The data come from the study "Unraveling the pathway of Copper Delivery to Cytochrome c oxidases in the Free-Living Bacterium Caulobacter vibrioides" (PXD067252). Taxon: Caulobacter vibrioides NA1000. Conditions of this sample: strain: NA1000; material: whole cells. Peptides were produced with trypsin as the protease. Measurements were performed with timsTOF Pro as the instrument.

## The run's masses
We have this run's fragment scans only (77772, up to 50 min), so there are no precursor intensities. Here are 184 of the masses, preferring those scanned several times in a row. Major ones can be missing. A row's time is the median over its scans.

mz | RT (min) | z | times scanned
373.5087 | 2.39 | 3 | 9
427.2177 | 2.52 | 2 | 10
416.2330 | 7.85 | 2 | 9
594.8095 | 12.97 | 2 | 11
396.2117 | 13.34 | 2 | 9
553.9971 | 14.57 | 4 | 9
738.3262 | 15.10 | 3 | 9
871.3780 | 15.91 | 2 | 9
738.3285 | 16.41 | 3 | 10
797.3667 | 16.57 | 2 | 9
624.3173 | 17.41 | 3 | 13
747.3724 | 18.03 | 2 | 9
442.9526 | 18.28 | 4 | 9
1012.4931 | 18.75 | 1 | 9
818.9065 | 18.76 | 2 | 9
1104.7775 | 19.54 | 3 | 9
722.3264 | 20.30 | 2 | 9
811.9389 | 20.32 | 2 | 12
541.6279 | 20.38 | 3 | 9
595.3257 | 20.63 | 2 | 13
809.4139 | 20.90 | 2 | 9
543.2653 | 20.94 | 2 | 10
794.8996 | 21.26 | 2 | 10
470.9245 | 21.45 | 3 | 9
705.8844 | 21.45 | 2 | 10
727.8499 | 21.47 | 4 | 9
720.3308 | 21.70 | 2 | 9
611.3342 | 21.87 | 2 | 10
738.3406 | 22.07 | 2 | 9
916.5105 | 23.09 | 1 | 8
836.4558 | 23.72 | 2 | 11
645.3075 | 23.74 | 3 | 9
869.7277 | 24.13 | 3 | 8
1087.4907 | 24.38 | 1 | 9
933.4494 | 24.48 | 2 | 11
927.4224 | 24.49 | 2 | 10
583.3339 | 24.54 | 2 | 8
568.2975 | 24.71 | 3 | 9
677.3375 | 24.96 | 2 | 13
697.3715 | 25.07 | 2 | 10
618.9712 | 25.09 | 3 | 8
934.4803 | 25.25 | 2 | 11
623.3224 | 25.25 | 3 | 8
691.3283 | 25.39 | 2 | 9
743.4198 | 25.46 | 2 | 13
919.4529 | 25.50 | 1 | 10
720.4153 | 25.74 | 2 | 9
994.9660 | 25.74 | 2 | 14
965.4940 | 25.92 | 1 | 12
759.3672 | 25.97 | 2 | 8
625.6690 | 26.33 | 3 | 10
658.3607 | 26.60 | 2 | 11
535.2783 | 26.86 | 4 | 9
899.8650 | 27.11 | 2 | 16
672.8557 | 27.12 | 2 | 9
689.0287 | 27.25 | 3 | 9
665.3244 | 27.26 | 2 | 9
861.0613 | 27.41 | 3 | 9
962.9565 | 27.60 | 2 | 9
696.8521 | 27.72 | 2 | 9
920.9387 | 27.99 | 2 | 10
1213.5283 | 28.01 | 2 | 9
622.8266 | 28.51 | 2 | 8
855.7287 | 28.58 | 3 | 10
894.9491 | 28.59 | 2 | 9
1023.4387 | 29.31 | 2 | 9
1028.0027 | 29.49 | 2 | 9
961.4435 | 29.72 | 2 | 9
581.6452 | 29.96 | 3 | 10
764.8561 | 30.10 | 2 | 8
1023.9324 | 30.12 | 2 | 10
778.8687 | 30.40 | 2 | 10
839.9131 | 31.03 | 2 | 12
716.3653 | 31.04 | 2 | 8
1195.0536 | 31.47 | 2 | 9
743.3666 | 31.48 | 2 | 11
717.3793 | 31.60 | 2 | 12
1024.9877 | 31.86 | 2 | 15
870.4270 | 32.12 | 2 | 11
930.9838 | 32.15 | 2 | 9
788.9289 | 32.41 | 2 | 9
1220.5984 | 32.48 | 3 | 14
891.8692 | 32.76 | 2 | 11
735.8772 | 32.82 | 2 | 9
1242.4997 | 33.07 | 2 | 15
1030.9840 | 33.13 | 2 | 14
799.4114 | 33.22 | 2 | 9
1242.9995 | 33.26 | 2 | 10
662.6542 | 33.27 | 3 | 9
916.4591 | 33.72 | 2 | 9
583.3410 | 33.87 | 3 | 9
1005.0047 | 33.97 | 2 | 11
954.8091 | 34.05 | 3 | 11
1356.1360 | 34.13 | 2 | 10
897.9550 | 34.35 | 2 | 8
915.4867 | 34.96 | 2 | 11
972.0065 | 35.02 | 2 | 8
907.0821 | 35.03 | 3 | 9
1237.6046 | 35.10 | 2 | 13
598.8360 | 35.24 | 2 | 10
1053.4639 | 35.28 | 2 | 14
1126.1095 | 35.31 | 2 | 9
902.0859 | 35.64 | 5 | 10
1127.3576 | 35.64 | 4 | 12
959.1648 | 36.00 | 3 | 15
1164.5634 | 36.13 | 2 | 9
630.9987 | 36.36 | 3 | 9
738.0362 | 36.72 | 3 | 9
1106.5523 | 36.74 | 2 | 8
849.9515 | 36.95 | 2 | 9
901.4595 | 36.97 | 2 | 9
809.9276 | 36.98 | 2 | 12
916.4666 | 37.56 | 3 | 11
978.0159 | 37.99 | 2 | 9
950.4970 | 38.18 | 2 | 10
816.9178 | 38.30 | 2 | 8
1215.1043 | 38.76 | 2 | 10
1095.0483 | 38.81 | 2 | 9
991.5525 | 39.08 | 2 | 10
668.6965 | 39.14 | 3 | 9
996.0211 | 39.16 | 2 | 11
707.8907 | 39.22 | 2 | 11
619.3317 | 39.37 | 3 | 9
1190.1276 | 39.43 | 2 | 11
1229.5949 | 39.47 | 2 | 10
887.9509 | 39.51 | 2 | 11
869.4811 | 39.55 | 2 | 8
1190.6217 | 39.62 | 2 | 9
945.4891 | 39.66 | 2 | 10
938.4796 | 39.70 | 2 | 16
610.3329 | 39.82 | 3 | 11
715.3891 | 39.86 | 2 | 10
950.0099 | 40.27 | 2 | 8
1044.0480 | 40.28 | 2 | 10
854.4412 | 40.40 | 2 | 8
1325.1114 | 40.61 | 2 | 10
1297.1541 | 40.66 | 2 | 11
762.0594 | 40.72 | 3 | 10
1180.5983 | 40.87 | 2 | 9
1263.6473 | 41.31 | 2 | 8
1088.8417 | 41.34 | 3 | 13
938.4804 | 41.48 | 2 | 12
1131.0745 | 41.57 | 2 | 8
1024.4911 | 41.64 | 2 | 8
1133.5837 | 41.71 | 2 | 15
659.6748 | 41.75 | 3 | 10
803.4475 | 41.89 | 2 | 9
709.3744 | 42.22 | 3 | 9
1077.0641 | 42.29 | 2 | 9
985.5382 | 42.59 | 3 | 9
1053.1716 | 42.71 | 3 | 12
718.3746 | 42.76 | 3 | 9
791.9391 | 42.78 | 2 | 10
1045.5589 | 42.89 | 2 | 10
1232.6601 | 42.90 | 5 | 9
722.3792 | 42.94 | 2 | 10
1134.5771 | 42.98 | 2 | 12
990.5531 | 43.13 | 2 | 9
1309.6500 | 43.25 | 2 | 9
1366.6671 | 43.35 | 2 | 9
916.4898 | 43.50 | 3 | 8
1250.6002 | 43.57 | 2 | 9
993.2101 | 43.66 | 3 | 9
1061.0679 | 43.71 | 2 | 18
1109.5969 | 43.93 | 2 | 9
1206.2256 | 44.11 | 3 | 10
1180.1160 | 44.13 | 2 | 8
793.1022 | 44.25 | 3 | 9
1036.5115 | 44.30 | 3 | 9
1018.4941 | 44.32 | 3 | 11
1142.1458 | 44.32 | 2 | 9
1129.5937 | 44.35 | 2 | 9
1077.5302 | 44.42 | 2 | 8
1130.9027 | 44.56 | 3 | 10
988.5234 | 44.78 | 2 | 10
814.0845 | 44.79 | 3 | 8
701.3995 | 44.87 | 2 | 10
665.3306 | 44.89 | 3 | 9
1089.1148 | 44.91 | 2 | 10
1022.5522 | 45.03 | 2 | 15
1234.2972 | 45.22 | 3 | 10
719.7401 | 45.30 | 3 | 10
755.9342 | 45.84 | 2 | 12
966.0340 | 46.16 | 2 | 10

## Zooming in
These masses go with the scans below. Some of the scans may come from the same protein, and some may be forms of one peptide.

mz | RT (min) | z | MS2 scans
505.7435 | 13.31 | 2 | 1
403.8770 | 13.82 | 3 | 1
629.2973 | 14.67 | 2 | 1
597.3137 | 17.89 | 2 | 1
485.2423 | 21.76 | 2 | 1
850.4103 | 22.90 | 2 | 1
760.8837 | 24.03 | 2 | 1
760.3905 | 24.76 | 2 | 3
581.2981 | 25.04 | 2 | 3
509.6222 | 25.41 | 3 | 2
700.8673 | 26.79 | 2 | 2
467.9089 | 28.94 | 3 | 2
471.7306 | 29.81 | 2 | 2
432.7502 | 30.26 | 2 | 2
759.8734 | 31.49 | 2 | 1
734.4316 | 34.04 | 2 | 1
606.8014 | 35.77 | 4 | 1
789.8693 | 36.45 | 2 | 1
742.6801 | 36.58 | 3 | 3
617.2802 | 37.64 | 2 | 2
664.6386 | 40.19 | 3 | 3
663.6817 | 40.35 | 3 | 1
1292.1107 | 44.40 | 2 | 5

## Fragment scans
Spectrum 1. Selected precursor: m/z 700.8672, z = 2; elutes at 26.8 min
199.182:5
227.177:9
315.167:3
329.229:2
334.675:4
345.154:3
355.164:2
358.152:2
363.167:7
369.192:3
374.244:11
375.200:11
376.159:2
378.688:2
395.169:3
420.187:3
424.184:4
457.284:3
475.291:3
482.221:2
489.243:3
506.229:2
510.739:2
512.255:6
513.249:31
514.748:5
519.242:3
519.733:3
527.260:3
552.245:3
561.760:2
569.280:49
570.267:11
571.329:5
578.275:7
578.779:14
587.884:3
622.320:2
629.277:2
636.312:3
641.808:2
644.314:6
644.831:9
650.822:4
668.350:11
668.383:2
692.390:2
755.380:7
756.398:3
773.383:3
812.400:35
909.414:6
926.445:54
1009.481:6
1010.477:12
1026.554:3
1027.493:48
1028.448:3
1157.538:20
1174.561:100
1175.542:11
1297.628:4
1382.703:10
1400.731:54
Best candidate: LIFTNGSVGHAER
Conf.: high, 99%
From: Pyrimidine 5'-nucleotidase family protein (CCNA_00284, A0A0H3C5K2)
Annotation: y3 375.200, y4 512.255, y5 569.280, y6 668.350, y6(2+) 334.675, y7 755.380, y8 812.400, y9 926.445, y10 1027.493, y11 1174.561, b2 227.177, b3 374.244, b4 475.291, y7-18(2+) 369.192, y9-17 909.414, y10-18 1009.481, y10-17 1010.477, y11-17 1157.538, y11-18(2+) 578.779, b4-18 457.284, b5-18 571.329, a2 199.182, precursor 1400.731, FTN-18 internal 345.154, FTN internal 363.167, GHAE internal 395.169, FTNG internal 420.187

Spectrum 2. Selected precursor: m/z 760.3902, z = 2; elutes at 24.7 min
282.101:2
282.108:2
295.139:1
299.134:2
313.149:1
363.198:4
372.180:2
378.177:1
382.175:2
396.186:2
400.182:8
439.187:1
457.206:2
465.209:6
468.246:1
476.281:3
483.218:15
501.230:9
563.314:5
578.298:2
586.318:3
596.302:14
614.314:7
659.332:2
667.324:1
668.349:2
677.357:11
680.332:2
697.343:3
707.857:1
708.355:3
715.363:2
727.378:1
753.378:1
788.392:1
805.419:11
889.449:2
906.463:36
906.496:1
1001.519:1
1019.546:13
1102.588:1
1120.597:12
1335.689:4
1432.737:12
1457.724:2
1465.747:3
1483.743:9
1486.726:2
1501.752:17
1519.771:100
Best candidate: SPNTTITQNSLTSR
Conf.: high, 99%
From: OAR protein (CCNA_00974, A0A0H3C6X0)
Annotation: y3 363.198, y4 476.281, y5 563.314, y6 677.357, y7 805.419, y8 906.463, y9 1019.546, y10 1120.597, y12 1335.689, y12(2+) 668.349, y13 1432.737, b3 299.134, b4 400.182, b5 501.230, b6 614.314, b7 715.363, y7-17 788.392, y10-18 1102.588, y13-17(2+) 708.355, b3-17 282.108, b4-18 382.175, b5-18 483.218, b6-18 596.302, a6 586.318, precursor 1519.771, PNT-18 internal 295.139, PNT internal 313.149

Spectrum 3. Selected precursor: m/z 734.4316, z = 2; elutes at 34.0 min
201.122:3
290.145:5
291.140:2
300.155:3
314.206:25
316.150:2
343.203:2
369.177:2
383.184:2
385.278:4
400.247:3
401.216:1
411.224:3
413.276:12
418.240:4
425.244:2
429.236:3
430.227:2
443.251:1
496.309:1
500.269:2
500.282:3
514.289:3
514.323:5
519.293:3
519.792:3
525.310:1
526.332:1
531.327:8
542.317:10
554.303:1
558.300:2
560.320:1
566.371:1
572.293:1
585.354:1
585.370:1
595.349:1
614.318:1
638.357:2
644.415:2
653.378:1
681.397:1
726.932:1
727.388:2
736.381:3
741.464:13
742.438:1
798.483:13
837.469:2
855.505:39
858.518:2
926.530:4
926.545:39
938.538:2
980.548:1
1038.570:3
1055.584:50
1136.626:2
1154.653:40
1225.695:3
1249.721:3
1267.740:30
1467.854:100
Best candidate: SLIVEAGGPIIKDR
Conf.: high, 99%
From: OAR protein (CCNA_00974, A0A0H3C6X0)
Annotation: y2 290.145, y3 418.240, y4 531.327, y5 644.415, y6 741.464, y7 798.483, y8 855.505, y9 926.545, y10 1055.584, y11 1154.653, y12 1267.740, b2 201.122, b3 314.206, b4 413.276, b5 542.317, b8 727.388, y3-17 401.216, y4-17 514.289, y10-17 1038.570, y10-18(2+) 519.293, y10-17(2+) 519.792, y11-18 1136.626, y12-18 1249.721, b6-18 595.349, b13-18(2+) 638.357, a4 385.278, a5 514.323, precursor 1467.854, VEA internal 300.155

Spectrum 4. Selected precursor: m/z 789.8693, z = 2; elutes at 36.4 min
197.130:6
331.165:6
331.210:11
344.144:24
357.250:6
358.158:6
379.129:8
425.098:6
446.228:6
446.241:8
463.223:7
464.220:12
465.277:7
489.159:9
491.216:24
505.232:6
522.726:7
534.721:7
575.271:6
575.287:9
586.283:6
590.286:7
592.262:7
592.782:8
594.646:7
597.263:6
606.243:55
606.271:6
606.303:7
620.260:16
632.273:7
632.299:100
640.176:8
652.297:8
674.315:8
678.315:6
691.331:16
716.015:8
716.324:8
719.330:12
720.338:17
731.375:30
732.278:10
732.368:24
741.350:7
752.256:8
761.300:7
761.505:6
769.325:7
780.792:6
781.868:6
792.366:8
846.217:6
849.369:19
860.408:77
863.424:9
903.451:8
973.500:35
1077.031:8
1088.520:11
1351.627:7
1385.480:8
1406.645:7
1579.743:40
Best candidate: VEDFDIEVGEDGVR
Conf.: high, 99%
From: FAD-dependent dehydrogenase (CCNA_01490, A0A0H3C7H0)
Annotation: y3 331.210, y4 446.241, y5 575.271, y6 632.299, y7 731.375, y8 860.408, y9 973.500, y10 1088.520, b3 344.144, b4 491.216, b5 606.243, b6 719.330, a4 463.223, a6 691.331, FDIE internal 505.232

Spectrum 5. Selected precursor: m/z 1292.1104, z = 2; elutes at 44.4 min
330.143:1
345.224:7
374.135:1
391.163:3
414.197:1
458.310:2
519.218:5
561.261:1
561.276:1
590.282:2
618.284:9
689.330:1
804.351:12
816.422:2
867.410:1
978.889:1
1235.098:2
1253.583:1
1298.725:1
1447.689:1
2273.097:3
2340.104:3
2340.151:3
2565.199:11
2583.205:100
Best candidate: DQFQVADPNGQVFSSFDNEIGLR
Conf.: fairly high, 90%
From: OAR protein (CCNA_00974, A0A0H3C6X0)
Annotation: y3 345.224, y4 458.310, y7 816.422, y21 2340.104, b3 391.163, b4 519.218, b5 618.284, b6 689.330, b7 804.351, b3-17 374.135, precursor 2583.205, QVAD internal 414.197

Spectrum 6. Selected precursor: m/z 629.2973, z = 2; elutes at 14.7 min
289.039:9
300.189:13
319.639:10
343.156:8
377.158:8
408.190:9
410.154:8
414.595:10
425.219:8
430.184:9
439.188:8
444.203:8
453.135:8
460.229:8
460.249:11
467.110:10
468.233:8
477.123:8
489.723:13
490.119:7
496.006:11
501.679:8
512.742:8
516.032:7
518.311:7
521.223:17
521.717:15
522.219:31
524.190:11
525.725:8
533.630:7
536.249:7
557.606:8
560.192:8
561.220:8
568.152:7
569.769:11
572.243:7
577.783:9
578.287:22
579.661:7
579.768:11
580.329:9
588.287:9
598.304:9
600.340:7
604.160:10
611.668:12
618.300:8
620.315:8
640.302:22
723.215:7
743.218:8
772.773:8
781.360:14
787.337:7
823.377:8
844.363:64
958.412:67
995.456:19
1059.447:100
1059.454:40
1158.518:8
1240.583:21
Best candidate: VVTNGM[Oxidation]SQYSR
Conf.: high, 99%
From: FAD-dependent dehydrogenase (CCNA_01490, A0A0H3C7H0)
Annotation: y3 425.219, y5 640.302, y6 787.337, y7 844.363, y8 958.412, y9 1059.454, y10 1158.518, y10(2+) 579.768, b3 300.189, b6 618.300, y3-17 408.190, y4-17 536.249, y9-64 995.456, y9-18(2+) 521.223, y9-17(2+) 521.717

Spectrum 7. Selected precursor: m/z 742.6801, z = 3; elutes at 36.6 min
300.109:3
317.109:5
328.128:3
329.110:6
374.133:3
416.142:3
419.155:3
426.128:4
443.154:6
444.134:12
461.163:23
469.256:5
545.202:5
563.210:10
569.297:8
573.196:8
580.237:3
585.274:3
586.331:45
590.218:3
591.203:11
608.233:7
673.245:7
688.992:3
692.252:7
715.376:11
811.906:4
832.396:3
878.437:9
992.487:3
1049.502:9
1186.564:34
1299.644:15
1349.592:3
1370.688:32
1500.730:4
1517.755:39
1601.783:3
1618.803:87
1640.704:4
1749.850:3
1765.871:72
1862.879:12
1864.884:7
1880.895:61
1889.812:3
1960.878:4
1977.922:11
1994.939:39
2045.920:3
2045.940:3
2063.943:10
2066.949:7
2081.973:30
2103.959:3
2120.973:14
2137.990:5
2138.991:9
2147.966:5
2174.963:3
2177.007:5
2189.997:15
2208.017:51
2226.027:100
Best candidate: SGSNDFTFALHGNYEPNSLR
Conf.: high, 99%
From: OAR protein (CCNA_00974, A0A0H3C6X0)
Annotation: y5 586.331, y6 715.376, y7 878.437, y8 992.487, y9 1049.502, y10 1186.564, y11 1299.644, y12 1370.688, y13 1517.755, y14 1618.803, y15 1765.871, y16 1880.895, y17 1994.939, y18 2081.973, y19 2138.991, b5 461.163, b6 608.233, b15 1640.704, y10-17(2+) 585.274, y13-17 1500.730, y14-17 1601.783, y16-18 1862.879, y17-17 1977.922, y18-18 2063.943, y19-18 2120.973, b4-18 328.128, b4-17 329.110, b5-18 443.154, b5-17 444.134, b6-18 590.218, b6-17 591.203, b7-17 692.252, a6 580.237, precursor 2226.027, SND internal 317.109, GSND internal 374.133, FALH internal 469.256

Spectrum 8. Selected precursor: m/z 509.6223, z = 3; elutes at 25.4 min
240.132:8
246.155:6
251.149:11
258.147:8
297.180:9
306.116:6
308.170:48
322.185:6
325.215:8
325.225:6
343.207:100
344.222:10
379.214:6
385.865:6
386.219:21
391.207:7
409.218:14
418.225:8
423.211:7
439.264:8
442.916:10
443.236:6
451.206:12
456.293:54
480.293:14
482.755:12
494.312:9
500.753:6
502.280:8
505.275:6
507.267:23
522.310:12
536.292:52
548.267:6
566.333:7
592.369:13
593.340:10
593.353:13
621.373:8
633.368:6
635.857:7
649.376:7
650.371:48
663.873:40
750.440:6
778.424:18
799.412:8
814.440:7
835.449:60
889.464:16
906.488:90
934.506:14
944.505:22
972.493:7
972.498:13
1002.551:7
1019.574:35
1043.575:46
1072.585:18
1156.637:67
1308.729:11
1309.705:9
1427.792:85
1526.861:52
Best candidate: VTGLHIAGQGHLPAR
Conf.: high, 99%
From: FAD-dependent dehydrogenase (CCNA_01490, A0A0H3C7H0)
Annotation: y2 246.155, y3 343.207, y4 456.293, y5 593.353, y5(2+) 297.180, y6 650.371, y7 778.424, y8 835.449, y8(2+) 418.225, y9 906.488, y10 1019.574, y11 1156.637, y13(2+) 663.873, y13(3+) 442.916, y14 1427.792, b3 258.147, b6 621.373, b10 934.506, b11(2+) 536.292, y4-17 439.264, y9-17 889.464, y10-17 1002.551, y13-17 1309.705, b3-18 240.132, precursor 1526.861, LH internal 251.149, GLH internal 308.170, HIA internal 322.185, TGLH internal 409.218

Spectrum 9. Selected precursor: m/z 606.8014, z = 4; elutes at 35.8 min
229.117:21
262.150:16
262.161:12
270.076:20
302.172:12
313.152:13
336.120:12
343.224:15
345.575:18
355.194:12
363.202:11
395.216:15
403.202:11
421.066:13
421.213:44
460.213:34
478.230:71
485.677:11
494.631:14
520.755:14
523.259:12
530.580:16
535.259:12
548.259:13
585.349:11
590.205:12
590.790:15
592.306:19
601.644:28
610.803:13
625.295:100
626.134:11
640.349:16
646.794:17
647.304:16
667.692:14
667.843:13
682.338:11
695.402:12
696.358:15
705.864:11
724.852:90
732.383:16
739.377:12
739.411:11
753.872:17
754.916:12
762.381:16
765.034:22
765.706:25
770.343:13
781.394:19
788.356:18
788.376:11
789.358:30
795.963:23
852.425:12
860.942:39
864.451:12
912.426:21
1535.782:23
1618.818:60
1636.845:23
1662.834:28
Best candidate: LDGYITDKHHLELTYFDTSR
Conf.: fairly high, 90%
From: OAR protein (CCNA_00974, A0A0H3C6X0)
Annotation: y2 262.150, y3 363.202, y4 478.230, y5 625.295, y5(2+) 313.152, y6 788.356, b2 229.117, b10(2+) 590.790, b13 1535.782, b14 1636.845, y4-18 460.213, y6-18 770.343, y11-18(2+) 682.338, b14-18 1618.818, DGY internal 336.120

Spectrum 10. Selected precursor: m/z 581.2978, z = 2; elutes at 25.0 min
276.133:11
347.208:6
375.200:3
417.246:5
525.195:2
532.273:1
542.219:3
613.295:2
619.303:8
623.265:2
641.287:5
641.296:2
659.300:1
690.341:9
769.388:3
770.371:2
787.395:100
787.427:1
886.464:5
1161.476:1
Best candidate: AGFVPASDGNVK
Conf.: high, 99%
From: OAR protein (CCNA_00974, A0A0H3C6X0)
Annotation: y4 417.246, y5 532.273, y6 619.303, y7 690.341, y8 787.395, y9 886.464, b3 276.133, b4 375.200, y8-18 769.388, y8-17 770.371, a4 347.208, PASDGN internal 542.219

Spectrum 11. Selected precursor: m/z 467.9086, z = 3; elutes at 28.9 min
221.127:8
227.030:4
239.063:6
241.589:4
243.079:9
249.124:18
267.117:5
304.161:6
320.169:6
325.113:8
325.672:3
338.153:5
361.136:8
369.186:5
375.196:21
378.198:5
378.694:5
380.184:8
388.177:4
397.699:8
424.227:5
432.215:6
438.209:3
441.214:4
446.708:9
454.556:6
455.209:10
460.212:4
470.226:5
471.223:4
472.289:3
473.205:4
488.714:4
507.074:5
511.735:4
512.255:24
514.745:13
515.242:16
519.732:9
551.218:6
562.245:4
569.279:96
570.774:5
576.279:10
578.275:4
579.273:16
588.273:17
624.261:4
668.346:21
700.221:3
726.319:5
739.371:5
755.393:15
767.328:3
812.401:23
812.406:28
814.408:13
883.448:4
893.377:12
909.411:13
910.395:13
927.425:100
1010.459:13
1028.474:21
Relative to scan 1, this peptide measures about 0.98 Da heavier. Shared peaks include scan 1's y3, y4, y5, y6, y7 and y8. Moved by the same mass: scan 1's y9 to 927.425, y10 to 1028.474.
Best candidate: LIFTN[Deamidated]GSVGHAER
Conf.: high, 99%
From: Pyrimidine 5'-nucleotidase family protein (CCNA_00284, A0A0H3C5K2)
Annotation: y2 304.161, y3 375.196, y4 512.255, y5 569.279, y6 668.346, y7 755.393, y7(2+) 378.198, y8 812.401, y9 927.425, y10 1028.474, y10(2+) 514.745, y11(2+) 588.273, y6-18(2+) 325.672, y7-18(2+) 369.186, y8-18(2+) 397.699, y9-18 909.411, y9-17 910.395, y9-18(2+) 455.209, y10-18 1010.459, y11-18(2+) 579.273, FT-28 internal 221.127, FT internal 249.124, TN[Deamidated]GS internal 361.136

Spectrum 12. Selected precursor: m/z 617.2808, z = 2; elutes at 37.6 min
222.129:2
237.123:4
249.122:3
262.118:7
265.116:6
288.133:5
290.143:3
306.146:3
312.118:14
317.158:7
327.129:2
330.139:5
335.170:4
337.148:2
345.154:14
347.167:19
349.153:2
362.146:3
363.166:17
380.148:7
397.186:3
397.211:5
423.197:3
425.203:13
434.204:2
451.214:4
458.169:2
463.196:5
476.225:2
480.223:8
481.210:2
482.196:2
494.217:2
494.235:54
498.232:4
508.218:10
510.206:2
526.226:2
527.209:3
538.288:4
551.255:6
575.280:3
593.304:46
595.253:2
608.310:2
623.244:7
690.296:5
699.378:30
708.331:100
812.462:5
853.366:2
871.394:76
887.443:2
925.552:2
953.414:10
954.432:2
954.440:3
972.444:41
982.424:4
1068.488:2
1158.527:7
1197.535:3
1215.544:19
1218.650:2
Best candidate: GGFTYDVFGDR
Conf.: high, 99%
From: OAR protein (CCNA_00974, A0A0H3C6X0)
Annotation: y2 290.143, y3 347.167, y4 494.235, y5 593.304, y6 708.331, y7 871.394, y8 972.444, b3 262.118, b4 363.166, b5 526.226, y3-17 330.139, y4-18 476.225, y8-18 954.432, y9-18(2+) 551.255, y10-18 1158.527, b4-18 345.154, b5-18 508.218, b6-18 623.244, a4 335.170, a5 498.232, TY-28 internal 237.123, FT internal 249.122, TY internal 265.116, GFT-18 internal 288.133, GFT internal 306.146

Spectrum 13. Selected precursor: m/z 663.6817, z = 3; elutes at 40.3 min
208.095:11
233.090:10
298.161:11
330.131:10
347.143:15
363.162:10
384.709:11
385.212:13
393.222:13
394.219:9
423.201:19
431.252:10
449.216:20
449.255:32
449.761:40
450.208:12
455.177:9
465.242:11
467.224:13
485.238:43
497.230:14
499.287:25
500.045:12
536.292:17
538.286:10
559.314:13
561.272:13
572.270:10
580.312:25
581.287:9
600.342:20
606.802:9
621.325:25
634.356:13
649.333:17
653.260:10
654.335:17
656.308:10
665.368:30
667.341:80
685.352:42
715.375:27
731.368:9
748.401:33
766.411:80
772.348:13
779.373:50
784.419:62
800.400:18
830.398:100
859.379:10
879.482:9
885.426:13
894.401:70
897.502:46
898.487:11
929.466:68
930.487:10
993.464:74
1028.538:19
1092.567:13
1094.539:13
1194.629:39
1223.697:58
Best candidate: PQASTISVLVVDDQLTM[Oxidation]R
Conf.: high, 99%
From: Chemotaxis receiver domain protein cheYII (CCNA_00446, A0A0H3C4P3)
Annotation: y3 423.201, y4 536.292, y6 779.373, y7 894.401, y8 993.464, y8(2+) 497.230, b5 485.238, b7 685.352, b8 784.419, b9 897.502, y5-64 600.342, y6-64 715.375, y7-64 830.398, y8-64 929.466, y9-64 1028.538, b5-18 467.224, b6-18 580.312, b6-17 581.287, b7-18 667.341, b8-18 766.411, b9-18 879.482, VDD internal 330.131

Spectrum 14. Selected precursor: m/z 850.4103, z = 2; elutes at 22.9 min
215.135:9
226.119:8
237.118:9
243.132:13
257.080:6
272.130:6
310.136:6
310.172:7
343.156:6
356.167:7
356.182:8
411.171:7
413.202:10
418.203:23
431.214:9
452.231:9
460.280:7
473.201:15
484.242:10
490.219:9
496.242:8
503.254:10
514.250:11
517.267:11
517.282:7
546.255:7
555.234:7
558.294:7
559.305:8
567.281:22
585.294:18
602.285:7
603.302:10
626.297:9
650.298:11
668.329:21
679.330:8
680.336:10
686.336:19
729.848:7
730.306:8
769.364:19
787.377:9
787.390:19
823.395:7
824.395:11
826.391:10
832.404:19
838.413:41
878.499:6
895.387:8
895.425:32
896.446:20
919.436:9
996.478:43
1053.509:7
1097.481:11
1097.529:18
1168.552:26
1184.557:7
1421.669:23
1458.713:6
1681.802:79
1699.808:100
Best candidate: LETSTATTGGTYVQDR
Conf.: high, 99%
From: OAR protein (CCNA_00974, A0A0H3C6X0)
Annotation: y3 418.203, y4 517.267, y5 680.336, y7 838.413, y8 895.425, y9 996.478, y10 1097.529, y11 1168.552, b2 243.132, b4 431.214, b6 603.302, b10 919.436, y2-18 272.130, y9-17(2+) 490.219, y12-18(2+) 626.297, b4-18 413.202, b5-18 514.250, b6-18 585.294, b7-18 686.336, b8-18 787.377, a2 215.135, precursor 1699.808

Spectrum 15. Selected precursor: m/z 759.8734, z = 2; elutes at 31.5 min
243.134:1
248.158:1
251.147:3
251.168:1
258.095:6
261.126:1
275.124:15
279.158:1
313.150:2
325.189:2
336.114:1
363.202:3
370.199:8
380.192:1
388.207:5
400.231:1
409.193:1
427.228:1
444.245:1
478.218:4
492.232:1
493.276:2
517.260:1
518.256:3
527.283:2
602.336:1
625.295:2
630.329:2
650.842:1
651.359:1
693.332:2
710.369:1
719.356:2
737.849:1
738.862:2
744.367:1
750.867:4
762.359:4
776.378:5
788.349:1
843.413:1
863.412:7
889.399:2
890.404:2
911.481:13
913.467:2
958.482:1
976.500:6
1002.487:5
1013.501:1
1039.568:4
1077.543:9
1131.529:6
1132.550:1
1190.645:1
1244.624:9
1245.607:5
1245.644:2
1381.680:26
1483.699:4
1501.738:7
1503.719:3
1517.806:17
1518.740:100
Compared with scan 9, the neutral mass is about 905.44 Da lighter. The peaks in common include that scan's y3, y4, y5 and y6. Moved by the same mass: that scan's b13 to 630.329 (b5 here).
Best candidate: HHLELTYFDTSR
Conf.: high, 99%
From: OAR protein (CCNA_00974, A0A0H3C6X0)
Annotation: y3 363.202, y4 478.218, y5 625.295, y6 788.349, y7 889.399, y8 1002.487, y9 1131.529, y10 1244.624, y11 1381.680, b2 275.124, b3 388.207, b4 517.260, b5 630.329, b3-18 370.199, a5 602.336, precursor-18(2+) 750.867, precursor 1518.740, HLE internal 380.192, HLEL internal 493.276

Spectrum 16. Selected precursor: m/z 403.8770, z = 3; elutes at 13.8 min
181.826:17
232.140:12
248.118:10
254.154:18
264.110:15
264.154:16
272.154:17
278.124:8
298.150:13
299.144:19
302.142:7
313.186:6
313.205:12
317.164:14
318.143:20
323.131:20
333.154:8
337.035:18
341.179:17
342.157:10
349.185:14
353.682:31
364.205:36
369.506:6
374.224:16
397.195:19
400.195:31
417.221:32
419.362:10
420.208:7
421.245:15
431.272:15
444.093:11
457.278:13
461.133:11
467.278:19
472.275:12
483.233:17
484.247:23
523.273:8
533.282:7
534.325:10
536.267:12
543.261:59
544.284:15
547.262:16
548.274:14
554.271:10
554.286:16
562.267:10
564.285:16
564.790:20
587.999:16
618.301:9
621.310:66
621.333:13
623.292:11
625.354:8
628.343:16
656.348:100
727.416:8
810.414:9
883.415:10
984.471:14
Best candidate: HVVM[Oxidation]ALGHSSR
Conf.: fairly high, 90%
From: FAD-dependent dehydrogenase (CCNA_01490, A0A0H3C7H0)
Annotation: y3 349.185, y5 543.261, y6 656.348, b4 483.233, b5 554.271, y8-64 810.414, b5-18 536.267, b7-18(2+) 353.682

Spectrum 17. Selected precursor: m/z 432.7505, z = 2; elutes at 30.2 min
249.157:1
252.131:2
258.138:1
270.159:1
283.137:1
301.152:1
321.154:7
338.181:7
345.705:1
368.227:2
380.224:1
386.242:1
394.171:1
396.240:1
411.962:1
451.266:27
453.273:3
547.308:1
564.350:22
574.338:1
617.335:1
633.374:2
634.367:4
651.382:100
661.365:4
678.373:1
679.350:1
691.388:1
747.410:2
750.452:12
Best candidate: GGVSLIYR
Conf.: high, 99%
From: OAR protein (CCNA_00974, A0A0H3C6X0)
Annotation: y2 338.181, y3 451.266, y4 564.350, y5 651.382, y6 750.452, b4 301.152, y2-17 321.154, y5-18 633.374, b4-18 283.137

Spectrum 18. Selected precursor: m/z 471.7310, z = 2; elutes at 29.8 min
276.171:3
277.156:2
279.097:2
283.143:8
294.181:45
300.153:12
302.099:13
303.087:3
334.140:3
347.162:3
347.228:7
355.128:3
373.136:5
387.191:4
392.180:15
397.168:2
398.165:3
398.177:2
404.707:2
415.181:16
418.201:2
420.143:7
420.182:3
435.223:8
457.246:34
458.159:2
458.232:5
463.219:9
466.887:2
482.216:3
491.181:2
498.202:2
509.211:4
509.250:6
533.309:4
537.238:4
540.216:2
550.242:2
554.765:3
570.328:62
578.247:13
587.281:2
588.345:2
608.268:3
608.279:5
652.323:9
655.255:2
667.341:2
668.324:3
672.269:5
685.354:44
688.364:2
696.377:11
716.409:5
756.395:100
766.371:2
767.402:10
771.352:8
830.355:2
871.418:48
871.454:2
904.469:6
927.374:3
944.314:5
Best candidate: ADADLYFK
Conf.: high, 99%
From: OAR protein (CCNA_00974, A0A0H3C6X0)
Annotation: y2 294.181, y3 457.246, y4 570.328, y5 685.354, y6 756.395, y7 871.418, b4 373.136, y2-18 276.171, y2-17 277.156, y5-18 667.341, y5-17 668.324, b4-18 355.128, precursor-17(2+) 463.219, ADL internal 300.153, DAD internal 302.099, DLY internal 392.180, DADL internal 415.181

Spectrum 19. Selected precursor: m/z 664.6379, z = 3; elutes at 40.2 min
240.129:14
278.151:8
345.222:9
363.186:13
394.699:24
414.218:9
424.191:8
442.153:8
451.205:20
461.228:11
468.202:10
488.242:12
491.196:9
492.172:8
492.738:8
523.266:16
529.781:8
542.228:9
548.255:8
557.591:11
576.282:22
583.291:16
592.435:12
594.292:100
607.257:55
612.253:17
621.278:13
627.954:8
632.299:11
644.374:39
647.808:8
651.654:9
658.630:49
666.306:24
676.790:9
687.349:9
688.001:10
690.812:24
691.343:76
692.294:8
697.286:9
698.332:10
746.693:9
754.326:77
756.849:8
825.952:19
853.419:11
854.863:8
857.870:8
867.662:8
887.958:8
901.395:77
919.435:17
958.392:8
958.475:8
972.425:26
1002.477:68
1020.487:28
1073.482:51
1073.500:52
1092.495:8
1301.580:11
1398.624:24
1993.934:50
Best candidate: LHDIDPPMTAFFEDSEK
Conf.: high, 99%
From: Pyrimidine 5'-nucleotidase family protein (CCNA_00284, A0A0H3C5K2)
Annotation: y3 363.186, y5 607.257, y6 754.326, y7 901.395, y7(2+) 451.205, y8 972.425, y9 1073.482, y11 1301.580, y12 1398.624, b5 594.292, b6 691.343, b7(2+) 394.699, b8 919.435, b9 1020.487, y12-18(2+) 690.812, b5-18 576.282, b9-18 1002.477, b10-18 1073.500, precursor-18(3+) 658.630, PMTAF internal 548.255

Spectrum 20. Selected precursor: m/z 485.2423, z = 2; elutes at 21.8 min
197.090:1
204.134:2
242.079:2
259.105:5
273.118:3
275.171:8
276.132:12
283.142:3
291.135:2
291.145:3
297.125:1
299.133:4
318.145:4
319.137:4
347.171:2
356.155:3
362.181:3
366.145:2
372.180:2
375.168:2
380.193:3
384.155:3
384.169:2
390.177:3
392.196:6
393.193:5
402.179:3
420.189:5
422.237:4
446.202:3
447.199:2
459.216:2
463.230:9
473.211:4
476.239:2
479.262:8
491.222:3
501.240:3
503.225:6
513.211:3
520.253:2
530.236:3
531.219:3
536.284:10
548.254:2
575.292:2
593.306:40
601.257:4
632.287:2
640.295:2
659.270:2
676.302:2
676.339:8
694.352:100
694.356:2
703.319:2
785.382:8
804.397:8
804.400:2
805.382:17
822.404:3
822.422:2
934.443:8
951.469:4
Best candidate: FQTGGGFAGK
Conf.: high, 99%
From: OAR protein (CCNA_00974, A0A0H3C6X0)
Annotation: y2 204.134, y3 275.171, y4 422.237, y5 479.262, y6 536.284, y7 593.306, y8 694.352, y9 822.404, b2 276.132, b5 491.222, b6 548.254, y8-18 676.339, y9-18 804.400, y9-17 805.382, b2-17 259.105, b5-18 473.211, b6-18 530.236, b6-17 531.219, a5 463.230, a6 520.253, precursor-18(2+) 476.239, TGGG internal 273.118, GGGF internal 319.137

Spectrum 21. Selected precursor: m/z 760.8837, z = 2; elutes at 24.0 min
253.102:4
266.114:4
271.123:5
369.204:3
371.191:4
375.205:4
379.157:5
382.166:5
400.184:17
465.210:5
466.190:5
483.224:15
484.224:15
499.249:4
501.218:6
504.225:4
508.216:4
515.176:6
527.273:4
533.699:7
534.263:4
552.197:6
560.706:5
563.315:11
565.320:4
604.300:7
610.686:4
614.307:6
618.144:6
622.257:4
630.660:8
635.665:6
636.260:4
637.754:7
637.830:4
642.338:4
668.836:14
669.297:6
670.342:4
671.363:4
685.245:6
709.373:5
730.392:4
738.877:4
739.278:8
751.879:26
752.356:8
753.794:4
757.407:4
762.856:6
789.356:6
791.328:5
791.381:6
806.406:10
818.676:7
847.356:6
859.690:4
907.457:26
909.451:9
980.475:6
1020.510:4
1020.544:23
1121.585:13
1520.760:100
Relative to scan 2, this peptide measures about 0.99 Da heavier. Shared peaks include scan 2's b4, b6 and y5. Shifted by that mass, divided by the ion's charge: scan 2's y7 to 806.406, y8 to 907.457, y9 to 1020.544, y10 to 1121.585, y12(2+) to 668.836.
Best candidate: SPNTTITQN[Deamidated]SLTSR
Conf.: low, 55%
Could also be: SPNTTITQ[Deamidated]NSLTSR (very low, 30%)
From: OAR protein (CCNA_00974, A0A0H3C6X0)
Annotation for the first candidate: y5 563.315, y7 806.406, y8 907.457, y9 1020.544, y10 1121.585, y12(2+) 668.836, b4 400.184, b6 614.307, b4-18 382.166, b5-18 483.224, precursor-18(2+) 751.879, precursor-17(2+) 752.356, precursor 1520.760

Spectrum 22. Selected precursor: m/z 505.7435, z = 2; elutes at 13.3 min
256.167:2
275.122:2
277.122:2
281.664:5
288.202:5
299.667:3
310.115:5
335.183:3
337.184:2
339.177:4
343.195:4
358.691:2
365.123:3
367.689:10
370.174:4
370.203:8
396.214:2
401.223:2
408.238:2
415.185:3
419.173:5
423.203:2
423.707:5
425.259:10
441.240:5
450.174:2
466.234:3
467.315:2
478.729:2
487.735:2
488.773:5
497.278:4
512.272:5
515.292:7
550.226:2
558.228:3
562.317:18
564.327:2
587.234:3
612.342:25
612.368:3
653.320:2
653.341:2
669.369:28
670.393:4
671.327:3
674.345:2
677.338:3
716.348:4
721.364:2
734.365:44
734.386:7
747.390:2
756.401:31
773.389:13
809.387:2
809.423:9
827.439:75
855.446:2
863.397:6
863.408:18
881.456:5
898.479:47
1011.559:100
Best candidate: FEGDHHLR
Conf.: high, 99%
From: FAD-dependent dehydrogenase (CCNA_01490, A0A0H3C7H0)
Annotation: y2 288.202, y3 425.259, y4 562.317, y4(2+) 281.664, y5 677.338, y5(2+) 339.177, y6 734.365, y6(2+) 367.689, y7 863.408, b2 277.122, y3-17 408.238, y6-18 716.348, y7-18(2+) 423.203, GDH internal 310.115
Looks chimeric with: LAASGPKPDR/2 at m/z 506.28, with b3 256.167, b4 343.195, y4 515.292, y5 612.342, y6 669.369, y7 756.401, y8 827.439

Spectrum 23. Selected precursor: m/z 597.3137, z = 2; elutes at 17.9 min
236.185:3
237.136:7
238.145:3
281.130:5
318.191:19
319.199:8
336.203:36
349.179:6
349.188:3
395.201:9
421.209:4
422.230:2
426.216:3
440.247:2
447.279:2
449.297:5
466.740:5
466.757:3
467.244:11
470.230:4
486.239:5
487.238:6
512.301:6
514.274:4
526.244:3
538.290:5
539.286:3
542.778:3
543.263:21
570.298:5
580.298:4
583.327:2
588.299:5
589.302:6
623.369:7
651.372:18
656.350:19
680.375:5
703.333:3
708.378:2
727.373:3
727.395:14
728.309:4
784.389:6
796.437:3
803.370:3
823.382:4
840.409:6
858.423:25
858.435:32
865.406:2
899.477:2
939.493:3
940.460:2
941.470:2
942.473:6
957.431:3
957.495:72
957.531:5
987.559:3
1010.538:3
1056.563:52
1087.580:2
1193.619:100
Compared with scan 16, this peptide measures about 16.00 Da lighter. Recurring here: scan 16's y3, y5 and y6. Shifted by that mass: that scan's b4 to 467.244.
Best candidate: HVVMALGHSSR
Conf.: high, 99%
From: FAD-dependent dehydrogenase (CCNA_01490, A0A0H3C7H0)
Annotation: y3 349.179, y4 486.239, y5 543.263, y6 656.350, y7 727.395, y8 858.423, y9 957.495, y10 1056.563, b2 237.136, b3 336.203, b4 467.244, b5 538.290, b6 651.372, b7 708.378, b9(2+) 466.740, y5-17 526.244, y8-18 840.409, y8-17(2+) 421.209, y9-18 939.493, y9-17 940.460, b3-18 318.191, a6 623.369, precursor-18(2+) 588.299, precursor 1193.619, y9-17 13C 941.470

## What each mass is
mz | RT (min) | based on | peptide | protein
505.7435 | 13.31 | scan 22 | FEGDHHLR | FAD-dependent dehydrogenase (A0A0H3C7H0)
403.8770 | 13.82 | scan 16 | HVVM[Oxidation]ALGHSSR | FAD-dependent dehydrogenase (A0A0H3C7H0)
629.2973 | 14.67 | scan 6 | VVTNGM[Oxidation]SQYSR | FAD-dependent dehydrogenase (A0A0H3C7H0)
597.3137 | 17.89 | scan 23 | HVVMALGHSSR | FAD-dependent dehydrogenase (A0A0H3C7H0)
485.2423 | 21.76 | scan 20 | FQTGGGFAGK | OAR protein (A0A0H3C6X0)
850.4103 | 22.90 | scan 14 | LETSTATTGGTYVQDR | OAR protein (A0A0H3C6X0)
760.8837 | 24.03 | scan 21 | SPNTTITQN[Deamidated]SLTSR (site uncertain) | OAR protein (A0A0H3C6X0)
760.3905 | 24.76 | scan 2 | SPNTTITQNSLTSR | OAR protein (A0A0H3C6X0)
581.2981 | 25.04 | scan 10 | AGFVPASDGNVK | OAR protein (A0A0H3C6X0)
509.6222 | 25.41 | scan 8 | VTGLHIAGQGHLPAR | FAD-dependent dehydrogenase (A0A0H3C7H0)
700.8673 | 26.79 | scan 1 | LIFTNGSVGHAER | Pyrimidine 5'-nucleotidase family protein (A0A0H3C5K2)
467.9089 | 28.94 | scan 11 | LIFTN[Deamidated]GSVGHAER | Pyrimidine 5'-nucleotidase family protein (A0A0H3C5K2)
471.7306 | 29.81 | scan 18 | ADADLYFK | OAR protein (A0A0H3C6X0)
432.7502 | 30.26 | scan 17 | GGVSLIYR | OAR protein (A0A0H3C6X0)
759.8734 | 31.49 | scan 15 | HHLELTYFDTSR | OAR protein (A0A0H3C6X0)
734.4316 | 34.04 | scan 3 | SLIVEAGGPIIKDR | OAR protein (A0A0H3C6X0)
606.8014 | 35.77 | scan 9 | LDGYITDKHHLELTYFDTSR | OAR protein (A0A0H3C6X0)
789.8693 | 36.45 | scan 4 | VEDFDIEVGEDGVR | FAD-dependent dehydrogenase (A0A0H3C7H0)
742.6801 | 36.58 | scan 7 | SGSNDFTFALHGNYEPNSLR | OAR protein (A0A0H3C6X0)
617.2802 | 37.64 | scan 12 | GGFTYDVFGDR | OAR protein (A0A0H3C6X0)
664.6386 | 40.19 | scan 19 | LHDIDPPMTAFFEDSEK | Pyrimidine 5'-nucleotidase family protein (A0A0H3C5K2)
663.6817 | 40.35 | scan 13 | PQASTISVLVVDDQLTM[Oxidation]R | Chemotaxis receiver domain protein cheYII (A0A0H3C4P3)
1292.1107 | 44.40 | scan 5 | DQFQVADPNGQVFSSFDNEIGLR | OAR protein (A0A0H3C6X0)

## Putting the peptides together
- Scans 1, 11 and 19: 2 peptides of Pyrimidine 5'-nucleotidase family protein (CCNA_00284, A0A0H3C5K2). These scans cover residues 108-120 and 157-173 of its 221 residues.
- Scans 2, 3, 5, 7, 9, 10, 12, 14, 15, 17, 18, 20 and 21: 12 peptides of OAR protein (CCNA_00974, A0A0H3C6X0). These scans cover residues 106-117, 267-286, 289-302, 306-319, 331-346, 356-375, 477-484, 541-550, 575-608 and 733-740 of its 1055 residues.
- Scans 4, 6, 8, 16, 22 and 23: 5 peptides of FAD-dependent dehydrogenase (CCNA_01490, A0A0H3C7H0). These scans cover residues 71-78, 233-246, 248-273 and 356-366 of its 546 residues.